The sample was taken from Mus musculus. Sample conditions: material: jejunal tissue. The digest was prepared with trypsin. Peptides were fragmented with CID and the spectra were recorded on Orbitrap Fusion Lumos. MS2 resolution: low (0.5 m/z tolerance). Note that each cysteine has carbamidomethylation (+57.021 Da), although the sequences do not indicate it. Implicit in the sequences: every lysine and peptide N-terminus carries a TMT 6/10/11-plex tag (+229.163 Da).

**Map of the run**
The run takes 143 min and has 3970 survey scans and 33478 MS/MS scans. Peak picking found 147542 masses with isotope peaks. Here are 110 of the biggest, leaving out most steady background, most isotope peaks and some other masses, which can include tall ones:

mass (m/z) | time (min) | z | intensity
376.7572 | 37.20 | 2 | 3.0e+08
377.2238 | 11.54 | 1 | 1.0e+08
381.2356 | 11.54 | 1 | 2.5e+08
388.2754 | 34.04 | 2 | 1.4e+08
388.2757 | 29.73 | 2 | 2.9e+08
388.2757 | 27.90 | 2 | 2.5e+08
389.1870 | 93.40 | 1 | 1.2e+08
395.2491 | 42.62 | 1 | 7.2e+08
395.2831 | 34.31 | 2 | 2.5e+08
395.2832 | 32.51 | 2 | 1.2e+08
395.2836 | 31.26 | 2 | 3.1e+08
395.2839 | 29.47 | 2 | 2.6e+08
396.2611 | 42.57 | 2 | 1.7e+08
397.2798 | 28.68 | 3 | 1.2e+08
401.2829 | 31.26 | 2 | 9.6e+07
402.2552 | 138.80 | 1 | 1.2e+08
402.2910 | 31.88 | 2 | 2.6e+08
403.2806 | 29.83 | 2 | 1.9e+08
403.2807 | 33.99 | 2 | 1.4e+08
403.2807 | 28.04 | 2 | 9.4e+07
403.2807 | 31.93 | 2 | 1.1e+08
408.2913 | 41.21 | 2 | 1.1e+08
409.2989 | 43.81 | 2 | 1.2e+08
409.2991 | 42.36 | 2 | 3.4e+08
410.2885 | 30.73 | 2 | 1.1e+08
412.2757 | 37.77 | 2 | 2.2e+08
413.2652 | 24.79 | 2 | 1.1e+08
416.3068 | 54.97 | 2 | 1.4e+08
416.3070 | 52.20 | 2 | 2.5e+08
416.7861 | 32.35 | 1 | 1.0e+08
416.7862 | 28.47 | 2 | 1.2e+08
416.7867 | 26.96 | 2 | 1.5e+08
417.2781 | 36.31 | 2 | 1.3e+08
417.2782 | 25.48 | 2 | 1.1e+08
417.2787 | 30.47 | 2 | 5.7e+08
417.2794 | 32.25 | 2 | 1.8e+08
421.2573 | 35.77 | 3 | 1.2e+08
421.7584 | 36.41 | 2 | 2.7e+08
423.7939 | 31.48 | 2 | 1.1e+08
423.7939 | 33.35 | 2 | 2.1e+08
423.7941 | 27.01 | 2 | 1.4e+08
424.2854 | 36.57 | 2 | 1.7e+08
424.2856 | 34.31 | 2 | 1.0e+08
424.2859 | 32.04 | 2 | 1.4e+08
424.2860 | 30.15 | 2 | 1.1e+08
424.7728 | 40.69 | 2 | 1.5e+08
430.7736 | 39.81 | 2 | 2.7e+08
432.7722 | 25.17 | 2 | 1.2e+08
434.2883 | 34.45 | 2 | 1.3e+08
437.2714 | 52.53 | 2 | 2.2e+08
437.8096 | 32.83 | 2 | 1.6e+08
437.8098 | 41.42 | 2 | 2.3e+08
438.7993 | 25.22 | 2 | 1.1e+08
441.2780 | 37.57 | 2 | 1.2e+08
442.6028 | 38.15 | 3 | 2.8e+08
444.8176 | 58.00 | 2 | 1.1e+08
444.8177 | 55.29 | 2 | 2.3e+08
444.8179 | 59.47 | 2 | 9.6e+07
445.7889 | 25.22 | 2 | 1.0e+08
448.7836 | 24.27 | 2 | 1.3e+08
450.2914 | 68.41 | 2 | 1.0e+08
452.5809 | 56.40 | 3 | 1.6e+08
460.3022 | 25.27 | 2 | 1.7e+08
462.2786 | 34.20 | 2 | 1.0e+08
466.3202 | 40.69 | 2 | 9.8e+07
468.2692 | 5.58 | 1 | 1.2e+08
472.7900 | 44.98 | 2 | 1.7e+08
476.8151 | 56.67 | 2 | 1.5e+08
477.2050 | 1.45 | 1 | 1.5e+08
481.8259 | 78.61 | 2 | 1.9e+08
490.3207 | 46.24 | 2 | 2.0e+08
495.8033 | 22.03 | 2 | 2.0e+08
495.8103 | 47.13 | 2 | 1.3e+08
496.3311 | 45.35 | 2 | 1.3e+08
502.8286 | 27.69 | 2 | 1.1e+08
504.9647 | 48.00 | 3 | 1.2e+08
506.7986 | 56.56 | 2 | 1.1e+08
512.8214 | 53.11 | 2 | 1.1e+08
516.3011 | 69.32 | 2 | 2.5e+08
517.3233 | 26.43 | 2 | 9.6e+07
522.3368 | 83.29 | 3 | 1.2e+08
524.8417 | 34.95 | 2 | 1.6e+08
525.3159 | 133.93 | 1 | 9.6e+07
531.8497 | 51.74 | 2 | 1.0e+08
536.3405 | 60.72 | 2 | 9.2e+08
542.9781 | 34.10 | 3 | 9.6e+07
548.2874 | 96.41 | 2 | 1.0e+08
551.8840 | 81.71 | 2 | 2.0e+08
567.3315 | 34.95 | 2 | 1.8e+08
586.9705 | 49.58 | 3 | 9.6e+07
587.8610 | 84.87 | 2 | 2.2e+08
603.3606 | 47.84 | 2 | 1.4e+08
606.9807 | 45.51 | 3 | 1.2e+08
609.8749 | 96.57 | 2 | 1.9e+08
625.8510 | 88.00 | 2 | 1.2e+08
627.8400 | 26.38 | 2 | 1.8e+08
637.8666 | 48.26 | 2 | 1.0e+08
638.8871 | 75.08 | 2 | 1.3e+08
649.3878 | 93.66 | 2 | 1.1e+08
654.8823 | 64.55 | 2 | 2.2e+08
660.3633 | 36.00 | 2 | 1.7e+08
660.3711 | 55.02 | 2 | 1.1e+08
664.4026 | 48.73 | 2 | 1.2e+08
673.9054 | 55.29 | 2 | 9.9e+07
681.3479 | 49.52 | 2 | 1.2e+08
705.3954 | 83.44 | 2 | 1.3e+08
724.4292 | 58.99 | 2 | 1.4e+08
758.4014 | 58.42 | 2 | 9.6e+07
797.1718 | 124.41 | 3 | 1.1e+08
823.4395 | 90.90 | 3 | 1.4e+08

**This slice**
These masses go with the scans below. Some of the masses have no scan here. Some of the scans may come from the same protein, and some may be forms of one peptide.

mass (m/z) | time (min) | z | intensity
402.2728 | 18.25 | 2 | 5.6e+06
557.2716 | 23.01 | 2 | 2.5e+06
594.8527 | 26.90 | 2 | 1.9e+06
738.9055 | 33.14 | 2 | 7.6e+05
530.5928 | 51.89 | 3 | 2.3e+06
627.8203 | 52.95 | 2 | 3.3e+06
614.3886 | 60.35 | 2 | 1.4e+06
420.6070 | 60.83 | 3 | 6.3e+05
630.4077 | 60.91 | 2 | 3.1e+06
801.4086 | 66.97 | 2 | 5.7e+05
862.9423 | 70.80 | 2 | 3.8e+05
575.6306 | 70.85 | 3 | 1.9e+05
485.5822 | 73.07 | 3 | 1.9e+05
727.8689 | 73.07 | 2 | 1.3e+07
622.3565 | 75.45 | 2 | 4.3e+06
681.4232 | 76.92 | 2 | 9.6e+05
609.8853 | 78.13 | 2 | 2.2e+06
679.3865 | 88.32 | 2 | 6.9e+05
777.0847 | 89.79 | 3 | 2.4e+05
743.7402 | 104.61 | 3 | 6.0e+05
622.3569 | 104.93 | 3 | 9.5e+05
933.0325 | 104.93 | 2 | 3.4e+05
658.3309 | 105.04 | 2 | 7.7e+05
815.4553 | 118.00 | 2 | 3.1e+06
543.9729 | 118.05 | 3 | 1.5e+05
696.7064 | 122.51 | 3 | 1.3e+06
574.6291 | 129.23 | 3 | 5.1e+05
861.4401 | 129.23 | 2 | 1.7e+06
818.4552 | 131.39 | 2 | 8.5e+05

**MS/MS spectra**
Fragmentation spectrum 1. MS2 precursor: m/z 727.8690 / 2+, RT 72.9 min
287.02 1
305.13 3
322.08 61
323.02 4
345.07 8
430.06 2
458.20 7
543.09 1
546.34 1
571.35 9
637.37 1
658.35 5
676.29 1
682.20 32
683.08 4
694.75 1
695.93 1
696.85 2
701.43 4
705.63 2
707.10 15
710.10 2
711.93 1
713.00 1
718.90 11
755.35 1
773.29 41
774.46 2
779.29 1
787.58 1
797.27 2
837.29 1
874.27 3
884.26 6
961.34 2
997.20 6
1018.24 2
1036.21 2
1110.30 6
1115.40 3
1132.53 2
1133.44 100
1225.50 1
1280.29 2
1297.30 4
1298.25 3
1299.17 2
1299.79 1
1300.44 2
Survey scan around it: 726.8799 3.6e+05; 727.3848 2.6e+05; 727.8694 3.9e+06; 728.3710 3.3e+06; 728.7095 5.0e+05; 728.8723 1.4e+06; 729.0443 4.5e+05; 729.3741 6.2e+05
Explained peaks: 322.08 y2 +FR, 682.20 y6, 797.27 y7 +D, 884.26 y8 +S, 997.20 y9 +I, 1110.30 y10 +I, 345.07 b1 +D, 458.20 b2 +I, 571.35 b3 +I, 658.35 b4 +S, 773.29 b5 +D, 874.27 b6 +T, 961.34 b7 +S, 1133.44 b9 +GD, 305.13 y2-17, 755.35 b5-18, 1115.40 b9-18, 430.06 a2, 718.90 p-18^2+, 683.08 y6 isotope, 774.46 b5 isotope
Sequence: DIISDTSGDFR
Assignment confidence: 0.99
From: Annexin A2 (Anxa2, P07356)

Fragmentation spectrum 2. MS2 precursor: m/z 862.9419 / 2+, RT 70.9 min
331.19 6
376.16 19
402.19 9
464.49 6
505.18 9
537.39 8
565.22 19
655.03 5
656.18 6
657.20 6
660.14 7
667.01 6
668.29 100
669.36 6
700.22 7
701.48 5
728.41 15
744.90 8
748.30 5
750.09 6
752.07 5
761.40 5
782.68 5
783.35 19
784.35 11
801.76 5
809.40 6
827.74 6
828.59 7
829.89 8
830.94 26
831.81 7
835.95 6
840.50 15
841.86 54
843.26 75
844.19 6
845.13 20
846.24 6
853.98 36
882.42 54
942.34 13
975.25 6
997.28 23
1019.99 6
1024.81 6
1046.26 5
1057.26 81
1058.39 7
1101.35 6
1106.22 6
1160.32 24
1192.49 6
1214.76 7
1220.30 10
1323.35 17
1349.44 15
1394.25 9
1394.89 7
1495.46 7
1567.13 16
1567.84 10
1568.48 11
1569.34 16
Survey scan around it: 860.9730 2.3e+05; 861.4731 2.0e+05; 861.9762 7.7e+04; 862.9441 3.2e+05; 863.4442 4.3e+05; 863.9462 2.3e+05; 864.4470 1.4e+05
Explained peaks: 376.16 y1 +K, 505.18 y2 +E, 668.29 y3 +Y, 783.35 y4 +D, 882.42 y5 +V, 997.28 y6 +D, 1160.32 y7 +Y, 1323.35 y8 +Y, 1394.25 y9 +A, 331.19 b1 +T, 402.19 b2 +A, 565.22 b3 +Y, 728.41 b4 +Y, 843.26 b5 +D, 942.34 b6 +V, 1057.26 b7 +D, 1220.30 b8 +Y, 1349.44 b9 +E, 700.22 a4, 1192.49 a8, 853.98 p-18^2+, 669.36 y3 isotope, 784.35 y4 isotope, 844.19 b5 isotope, 1058.39 b7 isotope
Sequence: TAYYDVDYEK
Assignment confidence: 0.99
From: Protein disulfide-isomerase A3 (Pdia3, P27773)

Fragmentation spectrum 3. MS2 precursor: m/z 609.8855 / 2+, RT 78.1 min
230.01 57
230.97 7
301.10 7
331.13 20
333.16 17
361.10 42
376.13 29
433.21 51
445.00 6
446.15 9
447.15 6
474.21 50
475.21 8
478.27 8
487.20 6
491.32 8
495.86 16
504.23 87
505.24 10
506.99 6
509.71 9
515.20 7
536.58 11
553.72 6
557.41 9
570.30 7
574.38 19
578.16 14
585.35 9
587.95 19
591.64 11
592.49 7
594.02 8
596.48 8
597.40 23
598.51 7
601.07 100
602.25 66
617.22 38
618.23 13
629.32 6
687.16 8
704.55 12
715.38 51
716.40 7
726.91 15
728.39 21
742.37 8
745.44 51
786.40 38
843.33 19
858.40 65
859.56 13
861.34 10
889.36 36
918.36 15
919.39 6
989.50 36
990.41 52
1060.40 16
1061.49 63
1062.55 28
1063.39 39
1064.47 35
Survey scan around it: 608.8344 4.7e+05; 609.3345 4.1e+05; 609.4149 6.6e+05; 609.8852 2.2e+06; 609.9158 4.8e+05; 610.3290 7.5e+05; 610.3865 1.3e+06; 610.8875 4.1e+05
Explained peaks: 376.13 y1 +K, 433.21 y2 +G, 504.23 y3 +A, 617.22 y4 +L, 745.44 y5 +Q, 858.40 y6 +L, 361.10 b1 +M, 474.21 b2 +L, 715.38 b4 +QL, 786.40 b5 +A, 843.33 b6 +G, 487.20 y3-17, 728.39 y5-17, 585.35 b3-17, 333.16 a1, 446.15 a2, 574.38 a3, 601.07 p-18^2+, 475.21 b2 isotope, 505.24 y3 isotope, 618.23 y4 isotope, 716.40 b4 isotope, 859.56 y6 isotope
Sequence: MLQLAGK
Assignment confidence: 0.99
From: Epiplakin (Eppk1, Q8R0W0)

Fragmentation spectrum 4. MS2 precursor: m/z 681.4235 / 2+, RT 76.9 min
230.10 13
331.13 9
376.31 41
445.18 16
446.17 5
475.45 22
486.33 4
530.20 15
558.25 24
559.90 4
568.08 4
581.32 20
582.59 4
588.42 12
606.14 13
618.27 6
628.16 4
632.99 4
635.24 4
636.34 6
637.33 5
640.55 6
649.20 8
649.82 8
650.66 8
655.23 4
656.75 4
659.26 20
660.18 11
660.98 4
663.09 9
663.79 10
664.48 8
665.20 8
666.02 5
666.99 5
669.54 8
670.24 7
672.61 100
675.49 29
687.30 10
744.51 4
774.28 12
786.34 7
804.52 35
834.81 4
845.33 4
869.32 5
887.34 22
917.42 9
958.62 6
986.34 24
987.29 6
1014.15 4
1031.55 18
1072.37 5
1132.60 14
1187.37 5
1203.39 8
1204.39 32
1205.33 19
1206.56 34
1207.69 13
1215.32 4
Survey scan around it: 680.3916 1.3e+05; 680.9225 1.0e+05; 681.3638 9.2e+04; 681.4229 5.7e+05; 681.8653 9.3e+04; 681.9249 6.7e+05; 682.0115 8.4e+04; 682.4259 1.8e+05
Explained peaks: 376.31 y1 +K, 475.45 y2 +V, 588.42 y3 +L, 675.49 y4 +S, 804.52 y5 +E, 917.42 y6 +I, 1031.55 y7 +N, 331.13 b1 +T, 445.18 b2 +N, 558.25 b3 +I, 687.30 b4 +E, 774.28 b5 +S, 887.34 b6 +L, 986.34 b7 +V, 786.34 y5-18, 670.24 b4-17, 869.32 b6-18, 530.20 a3, 672.61 p-18^2+, 446.17 b2 isotope, 987.29 b7 isotope
Sequence: TNIESLVK
Assignment confidence: 0.99
From: Protein disulfide-isomerase A3 (Pdia3, P27773)

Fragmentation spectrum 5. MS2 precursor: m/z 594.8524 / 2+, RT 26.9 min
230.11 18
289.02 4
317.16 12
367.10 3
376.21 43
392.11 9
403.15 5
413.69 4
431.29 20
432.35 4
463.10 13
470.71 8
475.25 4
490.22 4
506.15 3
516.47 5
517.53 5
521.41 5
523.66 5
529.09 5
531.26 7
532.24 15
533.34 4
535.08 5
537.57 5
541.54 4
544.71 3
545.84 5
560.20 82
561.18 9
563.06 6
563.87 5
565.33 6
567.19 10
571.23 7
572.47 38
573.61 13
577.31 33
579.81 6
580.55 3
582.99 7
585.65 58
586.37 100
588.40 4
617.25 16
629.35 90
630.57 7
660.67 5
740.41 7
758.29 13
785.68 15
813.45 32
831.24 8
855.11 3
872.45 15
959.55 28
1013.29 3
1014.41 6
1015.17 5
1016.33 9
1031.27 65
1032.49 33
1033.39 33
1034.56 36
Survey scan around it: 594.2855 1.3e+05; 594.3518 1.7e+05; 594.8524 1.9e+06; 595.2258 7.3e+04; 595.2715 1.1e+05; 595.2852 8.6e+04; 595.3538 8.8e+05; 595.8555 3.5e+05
Explained peaks: 376.21 y1 +K, 475.25 y2 +V, 572.47 y3 +P, 629.35 y4 +G, 758.29 y5 +E, 872.45 y6 +N, 317.16 b1 +S, 431.29 b2 +N, 560.20 b3 +E, 617.25 b4 +G, 813.45 b6 +PV, 740.41 y5-18, 403.15 a2, 532.24 a3, 585.65 p-18^2+, 432.35 b2 isotope, 561.18 b3 isotope, 573.61 y3 isotope
Sequence: SNEGPVK
Assignment confidence: 0.99
From: Protein disulfide-isomerase A3 (Pdia3, P27773)

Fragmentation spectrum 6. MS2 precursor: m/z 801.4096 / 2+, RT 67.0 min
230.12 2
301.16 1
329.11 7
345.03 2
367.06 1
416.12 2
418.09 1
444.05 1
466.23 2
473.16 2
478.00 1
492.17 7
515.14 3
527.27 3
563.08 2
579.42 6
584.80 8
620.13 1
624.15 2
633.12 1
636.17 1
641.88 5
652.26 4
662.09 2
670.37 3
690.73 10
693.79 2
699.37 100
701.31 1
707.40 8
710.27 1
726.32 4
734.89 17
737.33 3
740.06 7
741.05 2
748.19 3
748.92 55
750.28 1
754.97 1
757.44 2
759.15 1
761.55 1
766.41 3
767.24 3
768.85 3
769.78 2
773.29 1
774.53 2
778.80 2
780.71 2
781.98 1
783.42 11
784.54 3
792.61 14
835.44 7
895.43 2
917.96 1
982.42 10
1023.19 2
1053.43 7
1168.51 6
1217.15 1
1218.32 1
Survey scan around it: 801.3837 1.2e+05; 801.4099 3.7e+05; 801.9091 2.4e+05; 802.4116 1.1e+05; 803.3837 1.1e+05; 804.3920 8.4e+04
Explained peaks: 1023.19 y9, 466.23 b2 +HV, 579.42 b3 +L, 707.40 b4 +Q, 835.44 b5 +Q, 982.42 b6 +F, 1053.43 b7 +A, 1168.51 b8 +D, 699.37 b10^2+ +ND, 748.92 b11^2+ +V, 416.12 y4-18, 792.61 p-18^2+
Sequence: HVLQQFADNDVS
Assignment confidence: 0.99
From: Peroxisomal multifunctional enzyme type 2 (Hsd17b4, P51660)

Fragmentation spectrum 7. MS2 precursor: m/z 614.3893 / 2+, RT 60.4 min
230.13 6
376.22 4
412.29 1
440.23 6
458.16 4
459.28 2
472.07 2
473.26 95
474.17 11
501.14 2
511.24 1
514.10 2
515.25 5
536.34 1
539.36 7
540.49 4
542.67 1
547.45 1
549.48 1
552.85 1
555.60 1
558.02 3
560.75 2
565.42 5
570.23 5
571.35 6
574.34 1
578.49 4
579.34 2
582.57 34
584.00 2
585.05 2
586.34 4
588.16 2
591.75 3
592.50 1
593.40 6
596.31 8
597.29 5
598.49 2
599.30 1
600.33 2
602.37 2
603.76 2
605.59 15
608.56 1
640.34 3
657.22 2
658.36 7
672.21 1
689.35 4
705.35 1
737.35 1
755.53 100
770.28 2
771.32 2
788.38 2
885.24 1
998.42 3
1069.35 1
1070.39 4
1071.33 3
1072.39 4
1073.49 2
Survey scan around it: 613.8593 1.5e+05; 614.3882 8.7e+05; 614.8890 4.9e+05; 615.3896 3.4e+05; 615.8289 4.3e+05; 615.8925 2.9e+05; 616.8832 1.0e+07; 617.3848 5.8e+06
Explained peaks: 376.22 y1 +K, 473.26 y2 +P, 588.16 y3 +D, 689.35 y4 +T, 788.38 y5 +V, 440.23 b2 +PL, 539.36 b3 +V, 640.34 b4 +T, 755.53 b5 +D, 570.23 y3-18, 571.35 y3-17, 605.59 p-18^2+, 474.17 y2 isotope
Sequence: PLVTDPK
Assignment confidence: 0.75
Close rivals: VEIPSPK - 0.20
From: Glycerol-3-phosphate dehydrogenase, mitochondrial (Gpd2, Q64521), if the peptide is right

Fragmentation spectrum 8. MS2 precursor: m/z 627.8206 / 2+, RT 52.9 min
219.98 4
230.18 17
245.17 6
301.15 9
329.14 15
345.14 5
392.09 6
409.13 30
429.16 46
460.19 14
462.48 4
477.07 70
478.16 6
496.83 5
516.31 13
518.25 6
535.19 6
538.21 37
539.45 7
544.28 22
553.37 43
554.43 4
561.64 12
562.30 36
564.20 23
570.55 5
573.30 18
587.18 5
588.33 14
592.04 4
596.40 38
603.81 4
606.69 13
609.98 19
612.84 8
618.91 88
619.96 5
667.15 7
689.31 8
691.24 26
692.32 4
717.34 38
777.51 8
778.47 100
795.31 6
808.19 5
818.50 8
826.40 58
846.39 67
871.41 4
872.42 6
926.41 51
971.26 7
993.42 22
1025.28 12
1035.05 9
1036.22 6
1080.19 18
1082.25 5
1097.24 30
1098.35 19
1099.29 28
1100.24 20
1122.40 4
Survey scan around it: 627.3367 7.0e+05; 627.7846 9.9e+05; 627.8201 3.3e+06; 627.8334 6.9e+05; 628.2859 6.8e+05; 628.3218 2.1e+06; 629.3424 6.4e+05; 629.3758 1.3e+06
Explained peaks: 409.13 y3 +FSR, 538.21 y4 +E, 667.15 y5 +E, 795.31 y6 +Q, 926.41 y7 +M, 329.14 b1 +V, 460.19 b2 +M, 588.33 b3 +Q, 717.34 b4 +E, 846.39 b5 +E, 993.42 b6 +F, 245.17 y2-17, 392.09 y3-17, 301.15 a1, 689.31 a4, 618.91 p-18^2+
Sequence: VMQEEFSR
Assignment confidence: 0.99
From: Protein disulfide-isomerase A3 (Pdia3, P27773)

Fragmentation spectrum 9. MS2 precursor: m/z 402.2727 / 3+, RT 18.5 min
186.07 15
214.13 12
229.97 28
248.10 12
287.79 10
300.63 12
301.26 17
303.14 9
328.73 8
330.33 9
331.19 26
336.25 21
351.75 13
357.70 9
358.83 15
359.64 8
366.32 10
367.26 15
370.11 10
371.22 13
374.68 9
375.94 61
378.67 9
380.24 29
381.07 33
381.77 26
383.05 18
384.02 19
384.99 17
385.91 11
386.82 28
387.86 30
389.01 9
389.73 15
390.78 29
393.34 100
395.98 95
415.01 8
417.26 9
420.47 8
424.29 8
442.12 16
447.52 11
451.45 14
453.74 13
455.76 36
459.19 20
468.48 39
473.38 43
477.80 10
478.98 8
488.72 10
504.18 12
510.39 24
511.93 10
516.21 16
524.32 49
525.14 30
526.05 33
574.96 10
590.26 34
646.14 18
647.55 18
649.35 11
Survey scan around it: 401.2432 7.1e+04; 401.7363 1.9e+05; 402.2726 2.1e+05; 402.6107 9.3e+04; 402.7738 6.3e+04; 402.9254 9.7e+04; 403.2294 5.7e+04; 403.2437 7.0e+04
Explained peaks: none made
Sequence: no confident match

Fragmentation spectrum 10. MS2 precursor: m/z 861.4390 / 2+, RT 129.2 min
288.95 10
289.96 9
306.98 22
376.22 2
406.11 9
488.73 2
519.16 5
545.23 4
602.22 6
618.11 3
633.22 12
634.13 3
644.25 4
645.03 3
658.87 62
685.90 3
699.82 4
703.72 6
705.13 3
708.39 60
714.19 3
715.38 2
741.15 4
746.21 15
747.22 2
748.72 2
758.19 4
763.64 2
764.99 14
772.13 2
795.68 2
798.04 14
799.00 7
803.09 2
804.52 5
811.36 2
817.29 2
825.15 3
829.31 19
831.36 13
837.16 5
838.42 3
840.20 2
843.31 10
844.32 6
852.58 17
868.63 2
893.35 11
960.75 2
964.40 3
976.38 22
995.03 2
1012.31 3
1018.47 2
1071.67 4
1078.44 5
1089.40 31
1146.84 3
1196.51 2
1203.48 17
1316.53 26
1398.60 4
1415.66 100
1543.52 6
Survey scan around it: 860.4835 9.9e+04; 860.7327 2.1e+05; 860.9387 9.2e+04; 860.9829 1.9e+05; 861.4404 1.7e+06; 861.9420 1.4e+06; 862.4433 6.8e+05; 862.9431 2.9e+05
Explained peaks: 306.98 y2 +QC, 406.11 y3 +V, 519.16 y4 +L, 633.22 y5 +N, 746.21 y6 +L, 893.35 y7 +F, 964.40 y8 +A, 1078.44 y9 +N, 644.25 b4, 758.19 b5 +N, 829.31 b6 +A, 976.38 b7 +F, 1089.40 b8 +L, 1203.48 b9 +N, 1316.53 b10 +L, 1415.66 b11 +V, 288.95 y2-18, 741.15 b5-17, 811.36 b6-18, 1398.60 b11-17, 852.58 p-18^2+, 634.13 y5 isotope, 747.22 y6 isotope
Sequence: GDLENAFLNLVQC
Assignment confidence: 0.99
From: Annexin A2 (Anxa2, P07356)

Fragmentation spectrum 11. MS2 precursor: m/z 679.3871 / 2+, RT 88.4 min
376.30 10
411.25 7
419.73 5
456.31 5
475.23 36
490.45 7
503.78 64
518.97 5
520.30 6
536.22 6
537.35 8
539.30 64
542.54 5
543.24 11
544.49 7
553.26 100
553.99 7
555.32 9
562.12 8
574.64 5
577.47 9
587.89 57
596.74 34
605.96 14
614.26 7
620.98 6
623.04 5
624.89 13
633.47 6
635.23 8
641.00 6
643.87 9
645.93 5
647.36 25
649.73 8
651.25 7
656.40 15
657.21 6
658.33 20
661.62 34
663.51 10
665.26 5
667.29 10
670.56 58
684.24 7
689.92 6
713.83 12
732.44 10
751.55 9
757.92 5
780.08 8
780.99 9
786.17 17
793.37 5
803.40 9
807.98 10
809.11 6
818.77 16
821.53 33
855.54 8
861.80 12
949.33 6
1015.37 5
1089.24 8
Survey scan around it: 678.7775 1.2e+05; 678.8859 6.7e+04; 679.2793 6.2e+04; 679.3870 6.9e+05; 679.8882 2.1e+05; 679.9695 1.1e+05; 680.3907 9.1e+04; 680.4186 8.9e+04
Explained peaks: 803.40 y7, 456.31 b2 +LL, 555.32 b3 +V, 821.53 b5 +EH, 475.23 b6^2+ +Q, 503.78 b7^2+ +G, 553.26 b8^2+ +V, 520.30 y5-17, 537.35 y5 or b3-18, 656.40 a4 or y6-18, 670.56 p-18^2+
Sequence: LLVEHQGVSF
Assignment confidence: 0.99
From: Medium-chain specific acyl-CoA dehydrogenase, mitochondrial (Acadm, P45952)

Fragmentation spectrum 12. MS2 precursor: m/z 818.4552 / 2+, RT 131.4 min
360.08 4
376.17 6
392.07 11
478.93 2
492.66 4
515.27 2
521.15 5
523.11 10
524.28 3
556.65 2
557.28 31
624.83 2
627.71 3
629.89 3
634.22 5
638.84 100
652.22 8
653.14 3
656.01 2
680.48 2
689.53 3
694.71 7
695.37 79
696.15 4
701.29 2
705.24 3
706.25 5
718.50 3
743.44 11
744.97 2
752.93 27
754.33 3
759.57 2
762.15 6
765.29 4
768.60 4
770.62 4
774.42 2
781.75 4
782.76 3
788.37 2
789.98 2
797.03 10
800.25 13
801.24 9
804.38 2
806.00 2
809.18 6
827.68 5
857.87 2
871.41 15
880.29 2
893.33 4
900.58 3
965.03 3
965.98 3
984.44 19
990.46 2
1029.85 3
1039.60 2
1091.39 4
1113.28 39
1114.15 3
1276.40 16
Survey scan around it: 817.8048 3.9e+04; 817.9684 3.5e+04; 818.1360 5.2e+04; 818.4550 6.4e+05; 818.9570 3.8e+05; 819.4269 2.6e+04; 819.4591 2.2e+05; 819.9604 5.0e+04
Explained peaks: 360.08 y3 +LDL, 523.11 y4 +Y, 652.22 y5 +E, 765.29 y6 +L, 893.33 y7 +Q, 515.27 b3 +TLA, 743.44 b5 +DL, 871.41 b6 +Q, 984.44 b7 +L, 1276.40 b9 +EY, 634.22 y5-18, 524.28 y4 isotope, 653.14 y5 isotope
Sequence: TLADLQLEYLDL
Assignment confidence: 0.99
From: Aldo-keto reductase family 1 member A1 (Akr1a1, Q9JII6)

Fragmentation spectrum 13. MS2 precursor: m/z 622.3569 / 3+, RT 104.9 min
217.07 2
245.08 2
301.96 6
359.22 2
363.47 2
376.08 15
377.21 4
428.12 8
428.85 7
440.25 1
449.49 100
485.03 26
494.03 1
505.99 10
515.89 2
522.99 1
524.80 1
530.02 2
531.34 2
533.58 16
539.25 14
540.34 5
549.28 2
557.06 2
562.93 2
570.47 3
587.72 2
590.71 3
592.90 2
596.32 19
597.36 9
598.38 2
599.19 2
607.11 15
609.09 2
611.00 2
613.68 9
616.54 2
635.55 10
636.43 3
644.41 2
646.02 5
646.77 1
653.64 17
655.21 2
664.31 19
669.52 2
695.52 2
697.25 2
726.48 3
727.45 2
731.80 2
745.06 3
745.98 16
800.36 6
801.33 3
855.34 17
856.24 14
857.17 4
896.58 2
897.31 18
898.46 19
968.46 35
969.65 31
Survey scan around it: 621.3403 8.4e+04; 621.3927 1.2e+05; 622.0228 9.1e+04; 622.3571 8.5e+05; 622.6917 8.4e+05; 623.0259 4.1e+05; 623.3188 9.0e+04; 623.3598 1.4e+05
Explained peaks: 376.08 y1 +K, 539.25 y2 +Y, 596.32 y3 +G, 800.36 y5 +FG, 897.31 y6 +P, 449.49 y6^2+, 505.99 y7^2+ +L, 570.47 y8^2+ +E, 726.48 b5, 855.34 b6 +E, 428.12 b6^2+, 968.46 b7 +L, 485.03 b7^2+, 533.58 b8^2+ +P, 607.11 b9^2+ +F, 635.55 b10^2+ +G, 664.31 b11^2+ +G, 377.21 y1 isotope, 540.34 y2 isotope, 597.36 y3 isotope, 801.33 y5 isotope
Sequence: NVSPVELPFGGYK
Assignment confidence: 0.99
From: 4-trimethylaminobutyraldehyde dehydrogenase (Aldh9a1, Q9JLJ2)

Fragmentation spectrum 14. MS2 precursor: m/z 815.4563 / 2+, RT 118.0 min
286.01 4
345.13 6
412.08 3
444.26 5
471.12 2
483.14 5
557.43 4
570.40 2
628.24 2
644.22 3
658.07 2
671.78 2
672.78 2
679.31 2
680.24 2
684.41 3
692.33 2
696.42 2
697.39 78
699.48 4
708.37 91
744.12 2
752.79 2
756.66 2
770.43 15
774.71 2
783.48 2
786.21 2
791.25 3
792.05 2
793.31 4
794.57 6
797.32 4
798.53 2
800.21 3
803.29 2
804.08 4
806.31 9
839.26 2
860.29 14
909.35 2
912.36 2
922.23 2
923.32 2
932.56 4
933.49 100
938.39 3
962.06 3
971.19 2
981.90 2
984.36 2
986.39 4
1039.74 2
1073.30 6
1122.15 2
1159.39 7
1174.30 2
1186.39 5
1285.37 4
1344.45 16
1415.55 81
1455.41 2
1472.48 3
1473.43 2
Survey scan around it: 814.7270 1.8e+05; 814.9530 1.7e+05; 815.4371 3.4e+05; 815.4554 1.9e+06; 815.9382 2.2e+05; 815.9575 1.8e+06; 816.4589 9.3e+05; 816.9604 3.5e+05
Explained peaks: 286.01 y3 +APV, 471.12 y5 +GQ, 697.39 y7 +PE, 860.29 y8 +Y, 570.40 b3 +LIN, 770.43 b5 +SL, 933.49 b6 +Y, 1159.39 b8 +PE, 1344.45 b10 +GQ, 1415.55 b11 +A, 680.24 y7-17, 806.31 p-18^2+
Sequence: LINSLYPEGQAPV
Assignment confidence: 0.99
From: Transgelin-2 (Tagln2, Q9WVA4)

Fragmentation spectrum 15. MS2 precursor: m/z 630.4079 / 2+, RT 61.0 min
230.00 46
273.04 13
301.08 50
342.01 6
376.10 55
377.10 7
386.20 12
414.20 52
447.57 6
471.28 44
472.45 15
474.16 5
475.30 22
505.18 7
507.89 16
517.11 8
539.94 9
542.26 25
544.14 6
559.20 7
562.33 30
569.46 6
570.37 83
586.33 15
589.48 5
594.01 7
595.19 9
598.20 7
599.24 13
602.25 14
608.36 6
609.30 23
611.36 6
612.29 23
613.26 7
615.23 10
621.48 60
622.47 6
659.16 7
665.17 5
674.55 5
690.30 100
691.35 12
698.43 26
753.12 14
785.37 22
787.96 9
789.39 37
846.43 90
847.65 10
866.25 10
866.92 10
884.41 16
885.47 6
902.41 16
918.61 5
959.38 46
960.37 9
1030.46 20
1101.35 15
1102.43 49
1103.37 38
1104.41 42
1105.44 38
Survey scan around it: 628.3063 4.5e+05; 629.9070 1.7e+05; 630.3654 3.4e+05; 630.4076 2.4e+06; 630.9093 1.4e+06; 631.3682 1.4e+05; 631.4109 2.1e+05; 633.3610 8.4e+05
Explained peaks: 376.10 y1 +K, 475.30 y2 +V, 562.33 y3 +S, 690.30 y5 +GA, 789.39 y6 +V, 846.43 y7 +G, 959.38 y8 +L, 301.08 b1 +A, 414.20 b2 +L, 471.28 b3 +G, 570.37 b4 +V, 698.43 b6 +GA, 785.37 b7 +S, 884.41 b8 +V, 615.23 y4-18, 609.30 b5-18, 273.04 a1, 386.20 a2, 542.26 a4, 621.48 p-18^2+, 377.10 y1 isotope, 472.45 b3 isotope, 691.35 y5 isotope, 885.47 b8 isotope, 960.37 y8 isotope
Sequence: ALGVGASVK
Assignment confidence: 0.99
From: Peroxisomal multifunctional enzyme type 2 (Hsd17b4, P51660)

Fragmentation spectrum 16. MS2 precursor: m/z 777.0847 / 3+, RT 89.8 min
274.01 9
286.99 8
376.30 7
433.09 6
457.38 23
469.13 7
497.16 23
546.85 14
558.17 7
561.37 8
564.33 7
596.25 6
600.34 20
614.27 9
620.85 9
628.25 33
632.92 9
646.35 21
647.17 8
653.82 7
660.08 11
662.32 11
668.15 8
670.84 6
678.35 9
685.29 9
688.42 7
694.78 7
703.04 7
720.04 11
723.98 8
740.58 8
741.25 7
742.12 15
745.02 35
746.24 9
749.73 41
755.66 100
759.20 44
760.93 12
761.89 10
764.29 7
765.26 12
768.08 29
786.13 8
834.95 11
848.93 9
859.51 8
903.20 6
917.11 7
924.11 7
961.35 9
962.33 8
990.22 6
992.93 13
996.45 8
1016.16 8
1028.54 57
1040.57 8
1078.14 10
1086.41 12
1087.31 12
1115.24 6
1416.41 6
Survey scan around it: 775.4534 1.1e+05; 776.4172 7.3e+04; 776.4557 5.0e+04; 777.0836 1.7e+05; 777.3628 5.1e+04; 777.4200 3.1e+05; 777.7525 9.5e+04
Explained peaks: 274.01 y2 +VR, 457.38 y8^2+, 992.93 y18^2+, 1078.14 b18^2+, 749.73 b12-18^2+, 1028.54 y9 or b17^2+
Sequence: DLQEGMLVVSDVGTRPEVR
Assignment confidence: 0.98
From: Epiplakin (Eppk1, Q8R0W0)

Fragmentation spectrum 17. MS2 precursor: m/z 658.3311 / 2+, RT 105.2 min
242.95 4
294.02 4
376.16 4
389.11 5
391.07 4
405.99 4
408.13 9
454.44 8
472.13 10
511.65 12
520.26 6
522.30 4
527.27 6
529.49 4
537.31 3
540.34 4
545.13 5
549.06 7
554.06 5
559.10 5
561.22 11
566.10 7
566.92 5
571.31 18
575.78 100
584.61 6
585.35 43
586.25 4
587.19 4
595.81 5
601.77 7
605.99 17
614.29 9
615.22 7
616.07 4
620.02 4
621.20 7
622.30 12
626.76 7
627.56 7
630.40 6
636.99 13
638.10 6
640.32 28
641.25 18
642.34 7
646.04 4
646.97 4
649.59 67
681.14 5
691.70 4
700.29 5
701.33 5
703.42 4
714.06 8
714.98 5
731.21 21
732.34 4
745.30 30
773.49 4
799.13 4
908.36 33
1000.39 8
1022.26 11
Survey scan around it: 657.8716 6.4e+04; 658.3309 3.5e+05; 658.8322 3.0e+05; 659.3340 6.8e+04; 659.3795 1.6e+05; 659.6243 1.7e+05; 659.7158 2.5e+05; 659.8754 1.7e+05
Explained peaks: 294.02 y2 +QF, 408.13 y3 +N, 571.31 y4 +Y, 731.21 y5 +C, 472.13 b2 +EL, 585.35 b3 +I, 745.30 b4 +C, 908.36 b5 +Y, 391.07 y3-17, 649.59 p-18^2+, 586.25 b3 isotope, 732.34 y5 isotope
Sequence: ELICYNQF
Assignment confidence: 0.98
From: Peroxisomal multifunctional enzyme type 2 (Hsd17b4, P51660)

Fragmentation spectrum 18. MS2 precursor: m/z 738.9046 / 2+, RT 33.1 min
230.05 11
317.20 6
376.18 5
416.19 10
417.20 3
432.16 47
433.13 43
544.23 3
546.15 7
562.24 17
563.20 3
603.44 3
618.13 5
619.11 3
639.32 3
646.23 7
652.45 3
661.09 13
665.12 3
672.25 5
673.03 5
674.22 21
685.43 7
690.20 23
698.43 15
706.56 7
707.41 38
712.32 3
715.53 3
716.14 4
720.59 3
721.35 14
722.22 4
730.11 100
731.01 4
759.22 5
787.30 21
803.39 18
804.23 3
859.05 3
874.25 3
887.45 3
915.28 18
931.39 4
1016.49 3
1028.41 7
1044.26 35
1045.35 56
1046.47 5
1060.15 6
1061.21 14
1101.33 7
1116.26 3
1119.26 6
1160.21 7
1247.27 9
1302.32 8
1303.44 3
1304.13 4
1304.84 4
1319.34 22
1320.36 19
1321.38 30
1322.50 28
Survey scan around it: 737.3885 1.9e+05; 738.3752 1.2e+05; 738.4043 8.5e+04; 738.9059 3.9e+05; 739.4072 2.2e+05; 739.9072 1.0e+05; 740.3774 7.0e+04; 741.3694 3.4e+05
Explained peaks: 376.18 y1 +K, 562.24 y3 +EG, 690.20 y4 +Q, 803.39 y5 +L, 931.39 y6 +Q, 1045.35 y7 +N, 317.20 b1 +S, 432.16 b2 +D, 546.15 b3 +N, 674.22 b4 +Q, 787.30 b5 +L, 915.28 b6 +Q, 1044.26 b7 +E, 1101.33 b8 +G, 416.19 y2-17, 544.23 y3-18, 672.25 y4-18, 1028.41 y7-17, 646.23 a4, 759.22 a5, 730.11 p-18^2+, 417.20 y2-17 isotope, 563.20 y3 isotope, 804.23 y5 isotope, 1046.47 y7 isotope
Sequence: SDNQLQEGK
Assignment confidence: 0.99
From: Transgelin-2 (Tagln2, Q9WVA4)

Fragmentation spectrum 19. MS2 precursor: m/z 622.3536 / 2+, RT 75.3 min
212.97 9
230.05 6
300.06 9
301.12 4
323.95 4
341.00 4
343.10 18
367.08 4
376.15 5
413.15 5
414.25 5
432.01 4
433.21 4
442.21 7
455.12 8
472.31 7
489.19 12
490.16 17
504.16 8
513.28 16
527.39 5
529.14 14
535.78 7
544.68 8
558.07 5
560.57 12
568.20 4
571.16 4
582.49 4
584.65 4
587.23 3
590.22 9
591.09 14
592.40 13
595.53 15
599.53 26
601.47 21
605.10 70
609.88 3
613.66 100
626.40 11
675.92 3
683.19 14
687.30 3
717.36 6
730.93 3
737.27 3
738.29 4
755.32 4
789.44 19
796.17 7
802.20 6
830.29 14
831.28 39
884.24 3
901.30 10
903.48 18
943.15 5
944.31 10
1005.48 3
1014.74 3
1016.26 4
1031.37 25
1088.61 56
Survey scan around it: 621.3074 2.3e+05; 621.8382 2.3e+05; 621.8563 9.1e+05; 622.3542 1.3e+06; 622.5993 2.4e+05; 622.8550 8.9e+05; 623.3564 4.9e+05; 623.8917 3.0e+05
Explained peaks: 212.97 y2 +GH, 341.00 y3 +Q, 455.12 y4 +N, 901.30 y8, 343.10 b1 +L, 442.21 b2 +V, 513.28 b3 +A, 626.40 b4 +L, 789.44 b5 +Y, 903.48 b6 +N, 1088.61 b8 +QG, 613.66 p-18^2+
Sequence: LVALYNQGH
Assignment confidence: 0.99
From: Synaptic vesicle membrane protein VAT-1 homolog (Vat1, Q62465)

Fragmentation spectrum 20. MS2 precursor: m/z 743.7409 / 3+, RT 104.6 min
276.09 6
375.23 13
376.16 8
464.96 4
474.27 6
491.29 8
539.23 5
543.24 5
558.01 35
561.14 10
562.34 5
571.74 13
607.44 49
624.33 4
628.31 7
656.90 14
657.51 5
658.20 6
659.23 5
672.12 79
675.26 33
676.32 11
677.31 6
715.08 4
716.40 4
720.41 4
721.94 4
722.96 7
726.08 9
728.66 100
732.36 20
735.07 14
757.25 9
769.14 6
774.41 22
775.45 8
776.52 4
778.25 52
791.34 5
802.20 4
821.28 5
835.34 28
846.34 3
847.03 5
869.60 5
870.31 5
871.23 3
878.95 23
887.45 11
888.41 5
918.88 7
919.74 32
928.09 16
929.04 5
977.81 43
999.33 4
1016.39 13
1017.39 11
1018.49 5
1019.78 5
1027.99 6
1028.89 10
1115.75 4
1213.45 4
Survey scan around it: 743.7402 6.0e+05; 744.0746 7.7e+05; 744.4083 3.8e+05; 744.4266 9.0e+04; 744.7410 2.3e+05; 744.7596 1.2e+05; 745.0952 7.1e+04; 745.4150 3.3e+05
Explained peaks: 276.09 y2 +TR, 375.23 y3 +V, 474.27 y4 +V, 561.14 y5 +S, 675.26 y6 +N, 774.41 y7 +V, 887.45 y8 +L, 1016.39 y9 +E, 847.03 y15^2+, 1213.45 b9, 607.44 b9^2+, 672.12 b10^2+ +E, 728.66 b11^2+ +L, 778.25 b12^2+ +V, 835.34 b13^2+ +N, 878.95 b14^2+ +S, 928.09 b15^2+ +V, 977.81 b16^2+ +V, 1027.99 b17^2+ +T, 543.24 y5-18, 757.25 y7-17, 558.01 b8^2+ or y10^2+, 676.32 y6 isotope, 775.45 y7 isotope, 888.41 y8 isotope
Sequence: HLGYLDGEVELVNSVVTR
Assignment confidence: 0.99
From: Synaptic vesicle membrane protein VAT-1 homolog (Vat1, Q62465)

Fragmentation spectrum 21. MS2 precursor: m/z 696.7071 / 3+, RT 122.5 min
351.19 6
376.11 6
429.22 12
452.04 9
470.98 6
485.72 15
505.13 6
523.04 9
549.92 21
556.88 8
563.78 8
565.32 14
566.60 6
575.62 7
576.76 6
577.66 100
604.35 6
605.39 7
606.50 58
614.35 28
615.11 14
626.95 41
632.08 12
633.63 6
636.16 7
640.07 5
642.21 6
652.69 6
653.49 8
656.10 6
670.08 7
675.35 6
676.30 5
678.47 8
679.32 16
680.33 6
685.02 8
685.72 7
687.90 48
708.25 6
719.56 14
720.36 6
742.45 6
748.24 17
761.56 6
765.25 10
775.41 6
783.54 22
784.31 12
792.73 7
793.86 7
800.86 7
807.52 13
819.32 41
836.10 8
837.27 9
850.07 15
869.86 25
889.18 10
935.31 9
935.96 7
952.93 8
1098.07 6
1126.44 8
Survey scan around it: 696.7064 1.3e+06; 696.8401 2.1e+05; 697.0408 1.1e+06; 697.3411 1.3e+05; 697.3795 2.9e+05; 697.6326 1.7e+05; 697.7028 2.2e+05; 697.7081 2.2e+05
Explained peaks: 351.19 y3 +GQF, 452.04 y4 +T, 523.04 y5 +A, 708.25 y8 +GGA, 935.31 y10 +VQ, 429.22 b3 +AGA, 577.66 b10^2+, 626.95 b11^2+ +V, 719.56 b13^2+ +QG, 748.24 b14^2+ +G, 783.54 b15^2+ +A, 819.32 b16^2+ +A, 869.86 b17^2+ +T, 505.13 y5-18, 775.41 b7-18
Sequence: AGAPPGLFNVVQGGAATGQF
Assignment confidence: 0.90
From: 4-trimethylaminobutyraldehyde dehydrogenase (Aldh9a1, Q9JLJ2)

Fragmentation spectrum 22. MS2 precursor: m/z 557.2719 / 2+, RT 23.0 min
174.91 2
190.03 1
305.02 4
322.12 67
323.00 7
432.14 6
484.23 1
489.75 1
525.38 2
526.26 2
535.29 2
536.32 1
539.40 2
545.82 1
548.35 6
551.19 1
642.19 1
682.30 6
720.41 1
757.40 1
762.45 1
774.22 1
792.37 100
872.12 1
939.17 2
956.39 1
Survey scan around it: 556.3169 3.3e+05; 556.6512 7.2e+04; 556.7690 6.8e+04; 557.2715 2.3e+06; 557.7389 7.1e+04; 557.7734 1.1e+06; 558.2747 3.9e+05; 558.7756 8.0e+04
Compared with scan 1, this peptide measures about 341.19 Da lighter. The peaks in common include scan 1's y2 and y6. Moved by the same mass: that scan's b5 to 432.14 (b2 here), b9 to 792.37 (b6 here).
Explained peaks: 322.12 y2 +FR, 682.30 y6, 432.14 b2 +SD, 792.37 b6, 305.02 y2-17, 548.35 p-18^2+
Sequence: SDTSGDFR
Assignment confidence: 0.55
Close rivals: none of these - 0.45
From: Annexin A2 (Anxa2, P07356) (or a close relative), if the peptide is right

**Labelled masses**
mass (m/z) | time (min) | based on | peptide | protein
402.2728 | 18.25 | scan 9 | no label | -
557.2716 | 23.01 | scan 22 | SDTSGDFR (uncertain) | Anxa2 (or a close relative), if the peptide is right
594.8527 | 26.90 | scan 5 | SNEGPVK | Pdia3
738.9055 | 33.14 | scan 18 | SDNQLQEGK | Tagln2
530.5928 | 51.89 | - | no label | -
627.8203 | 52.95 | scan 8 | VMQEEFSR | Pdia3
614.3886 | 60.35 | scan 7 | PLVTDPK (uncertain) | Gpd2, if the peptide is right
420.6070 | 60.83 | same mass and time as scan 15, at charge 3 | ALGVGASVK | Hsd17b4
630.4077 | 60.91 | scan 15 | ALGVGASVK | Hsd17b4
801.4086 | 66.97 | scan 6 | HVLQQFADNDVS | Hsd17b4
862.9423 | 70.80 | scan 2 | TAYYDVDYEK | Pdia3
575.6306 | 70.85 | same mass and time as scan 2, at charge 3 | TAYYDVDYEK | Pdia3
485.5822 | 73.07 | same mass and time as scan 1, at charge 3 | DIISDTSGDFR | Anxa2
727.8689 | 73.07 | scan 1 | DIISDTSGDFR | Anxa2
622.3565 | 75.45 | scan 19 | LVALYNQGH | Vat1
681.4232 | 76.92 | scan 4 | TNIESLVK | Pdia3
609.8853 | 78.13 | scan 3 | MLQLAGK | Eppk1
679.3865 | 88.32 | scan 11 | LLVEHQGVSF | Acadm
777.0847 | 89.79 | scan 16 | DLQEGMLVVSDVGTRPEVR | Eppk1
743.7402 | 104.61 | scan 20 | HLGYLDGEVELVNSVVTR | Vat1
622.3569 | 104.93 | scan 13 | NVSPVELPFGGYK | Aldh9a1
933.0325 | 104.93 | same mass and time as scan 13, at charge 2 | NVSPVELPFGGYK | Aldh9a1
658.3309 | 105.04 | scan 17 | ELICYNQF | Hsd17b4
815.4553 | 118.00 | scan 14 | LINSLYPEGQAPV | Tagln2
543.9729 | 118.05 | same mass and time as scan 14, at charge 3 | LINSLYPEGQAPV | Tagln2
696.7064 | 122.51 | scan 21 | AGAPPGLFNVVQGGAATGQF | Aldh9a1
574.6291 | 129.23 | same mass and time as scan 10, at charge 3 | GDLENAFLNLVQC | Anxa2
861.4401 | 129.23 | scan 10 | GDLENAFLNLVQC | Anxa2
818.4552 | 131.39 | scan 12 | TLADLQLEYLDL | Akr1a1

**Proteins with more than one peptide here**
- Scans 1 and 10: 2 peptides of Annexin A2 (Anxa2, P07356). These scans cover residues 158-168 and 250-262 of its 339 residues. Scan 22 may belong here too.
- Scans 2, 4, 5 and 8: 4 peptides of Protein disulfide-isomerase A3 (Pdia3, P27773). These scans cover residues 187-194, 262-271, 337-344 and 373-379 of its 505 residues.
- Scans 3 and 16: 2 peptides of Epiplakin (Eppk1, Q8R0W0). These scans cover residues 267-285 and 2422-2428 of its 6548 residues.
- Scans 6, 15 and 17: 3 peptides of Peroxisomal multifunctional enzyme type 2 (Hsd17b4, P51660). These scans cover residues 347-355, 451-458 and 542-553 of its 735 residues.
- Scans 13 and 21: 2 peptides of 4-trimethylaminobutyraldehyde dehydrogenase (Aldh9a1, Q9JLJ2). These scans cover residues 199-218 and 449-461 of its 494 residues.
- Scans 14 and 18: 2 peptides of Transgelin-2 (Tagln2, Q9WVA4). These scans cover residues 65-77 and 163-171 of its 199 residues.
- Scans 19 and 20: 2 peptides of Synaptic vesicle membrane protein VAT-1 homolog (Vat1, Q62465). These scans cover residues 340-366 of its 406 residues.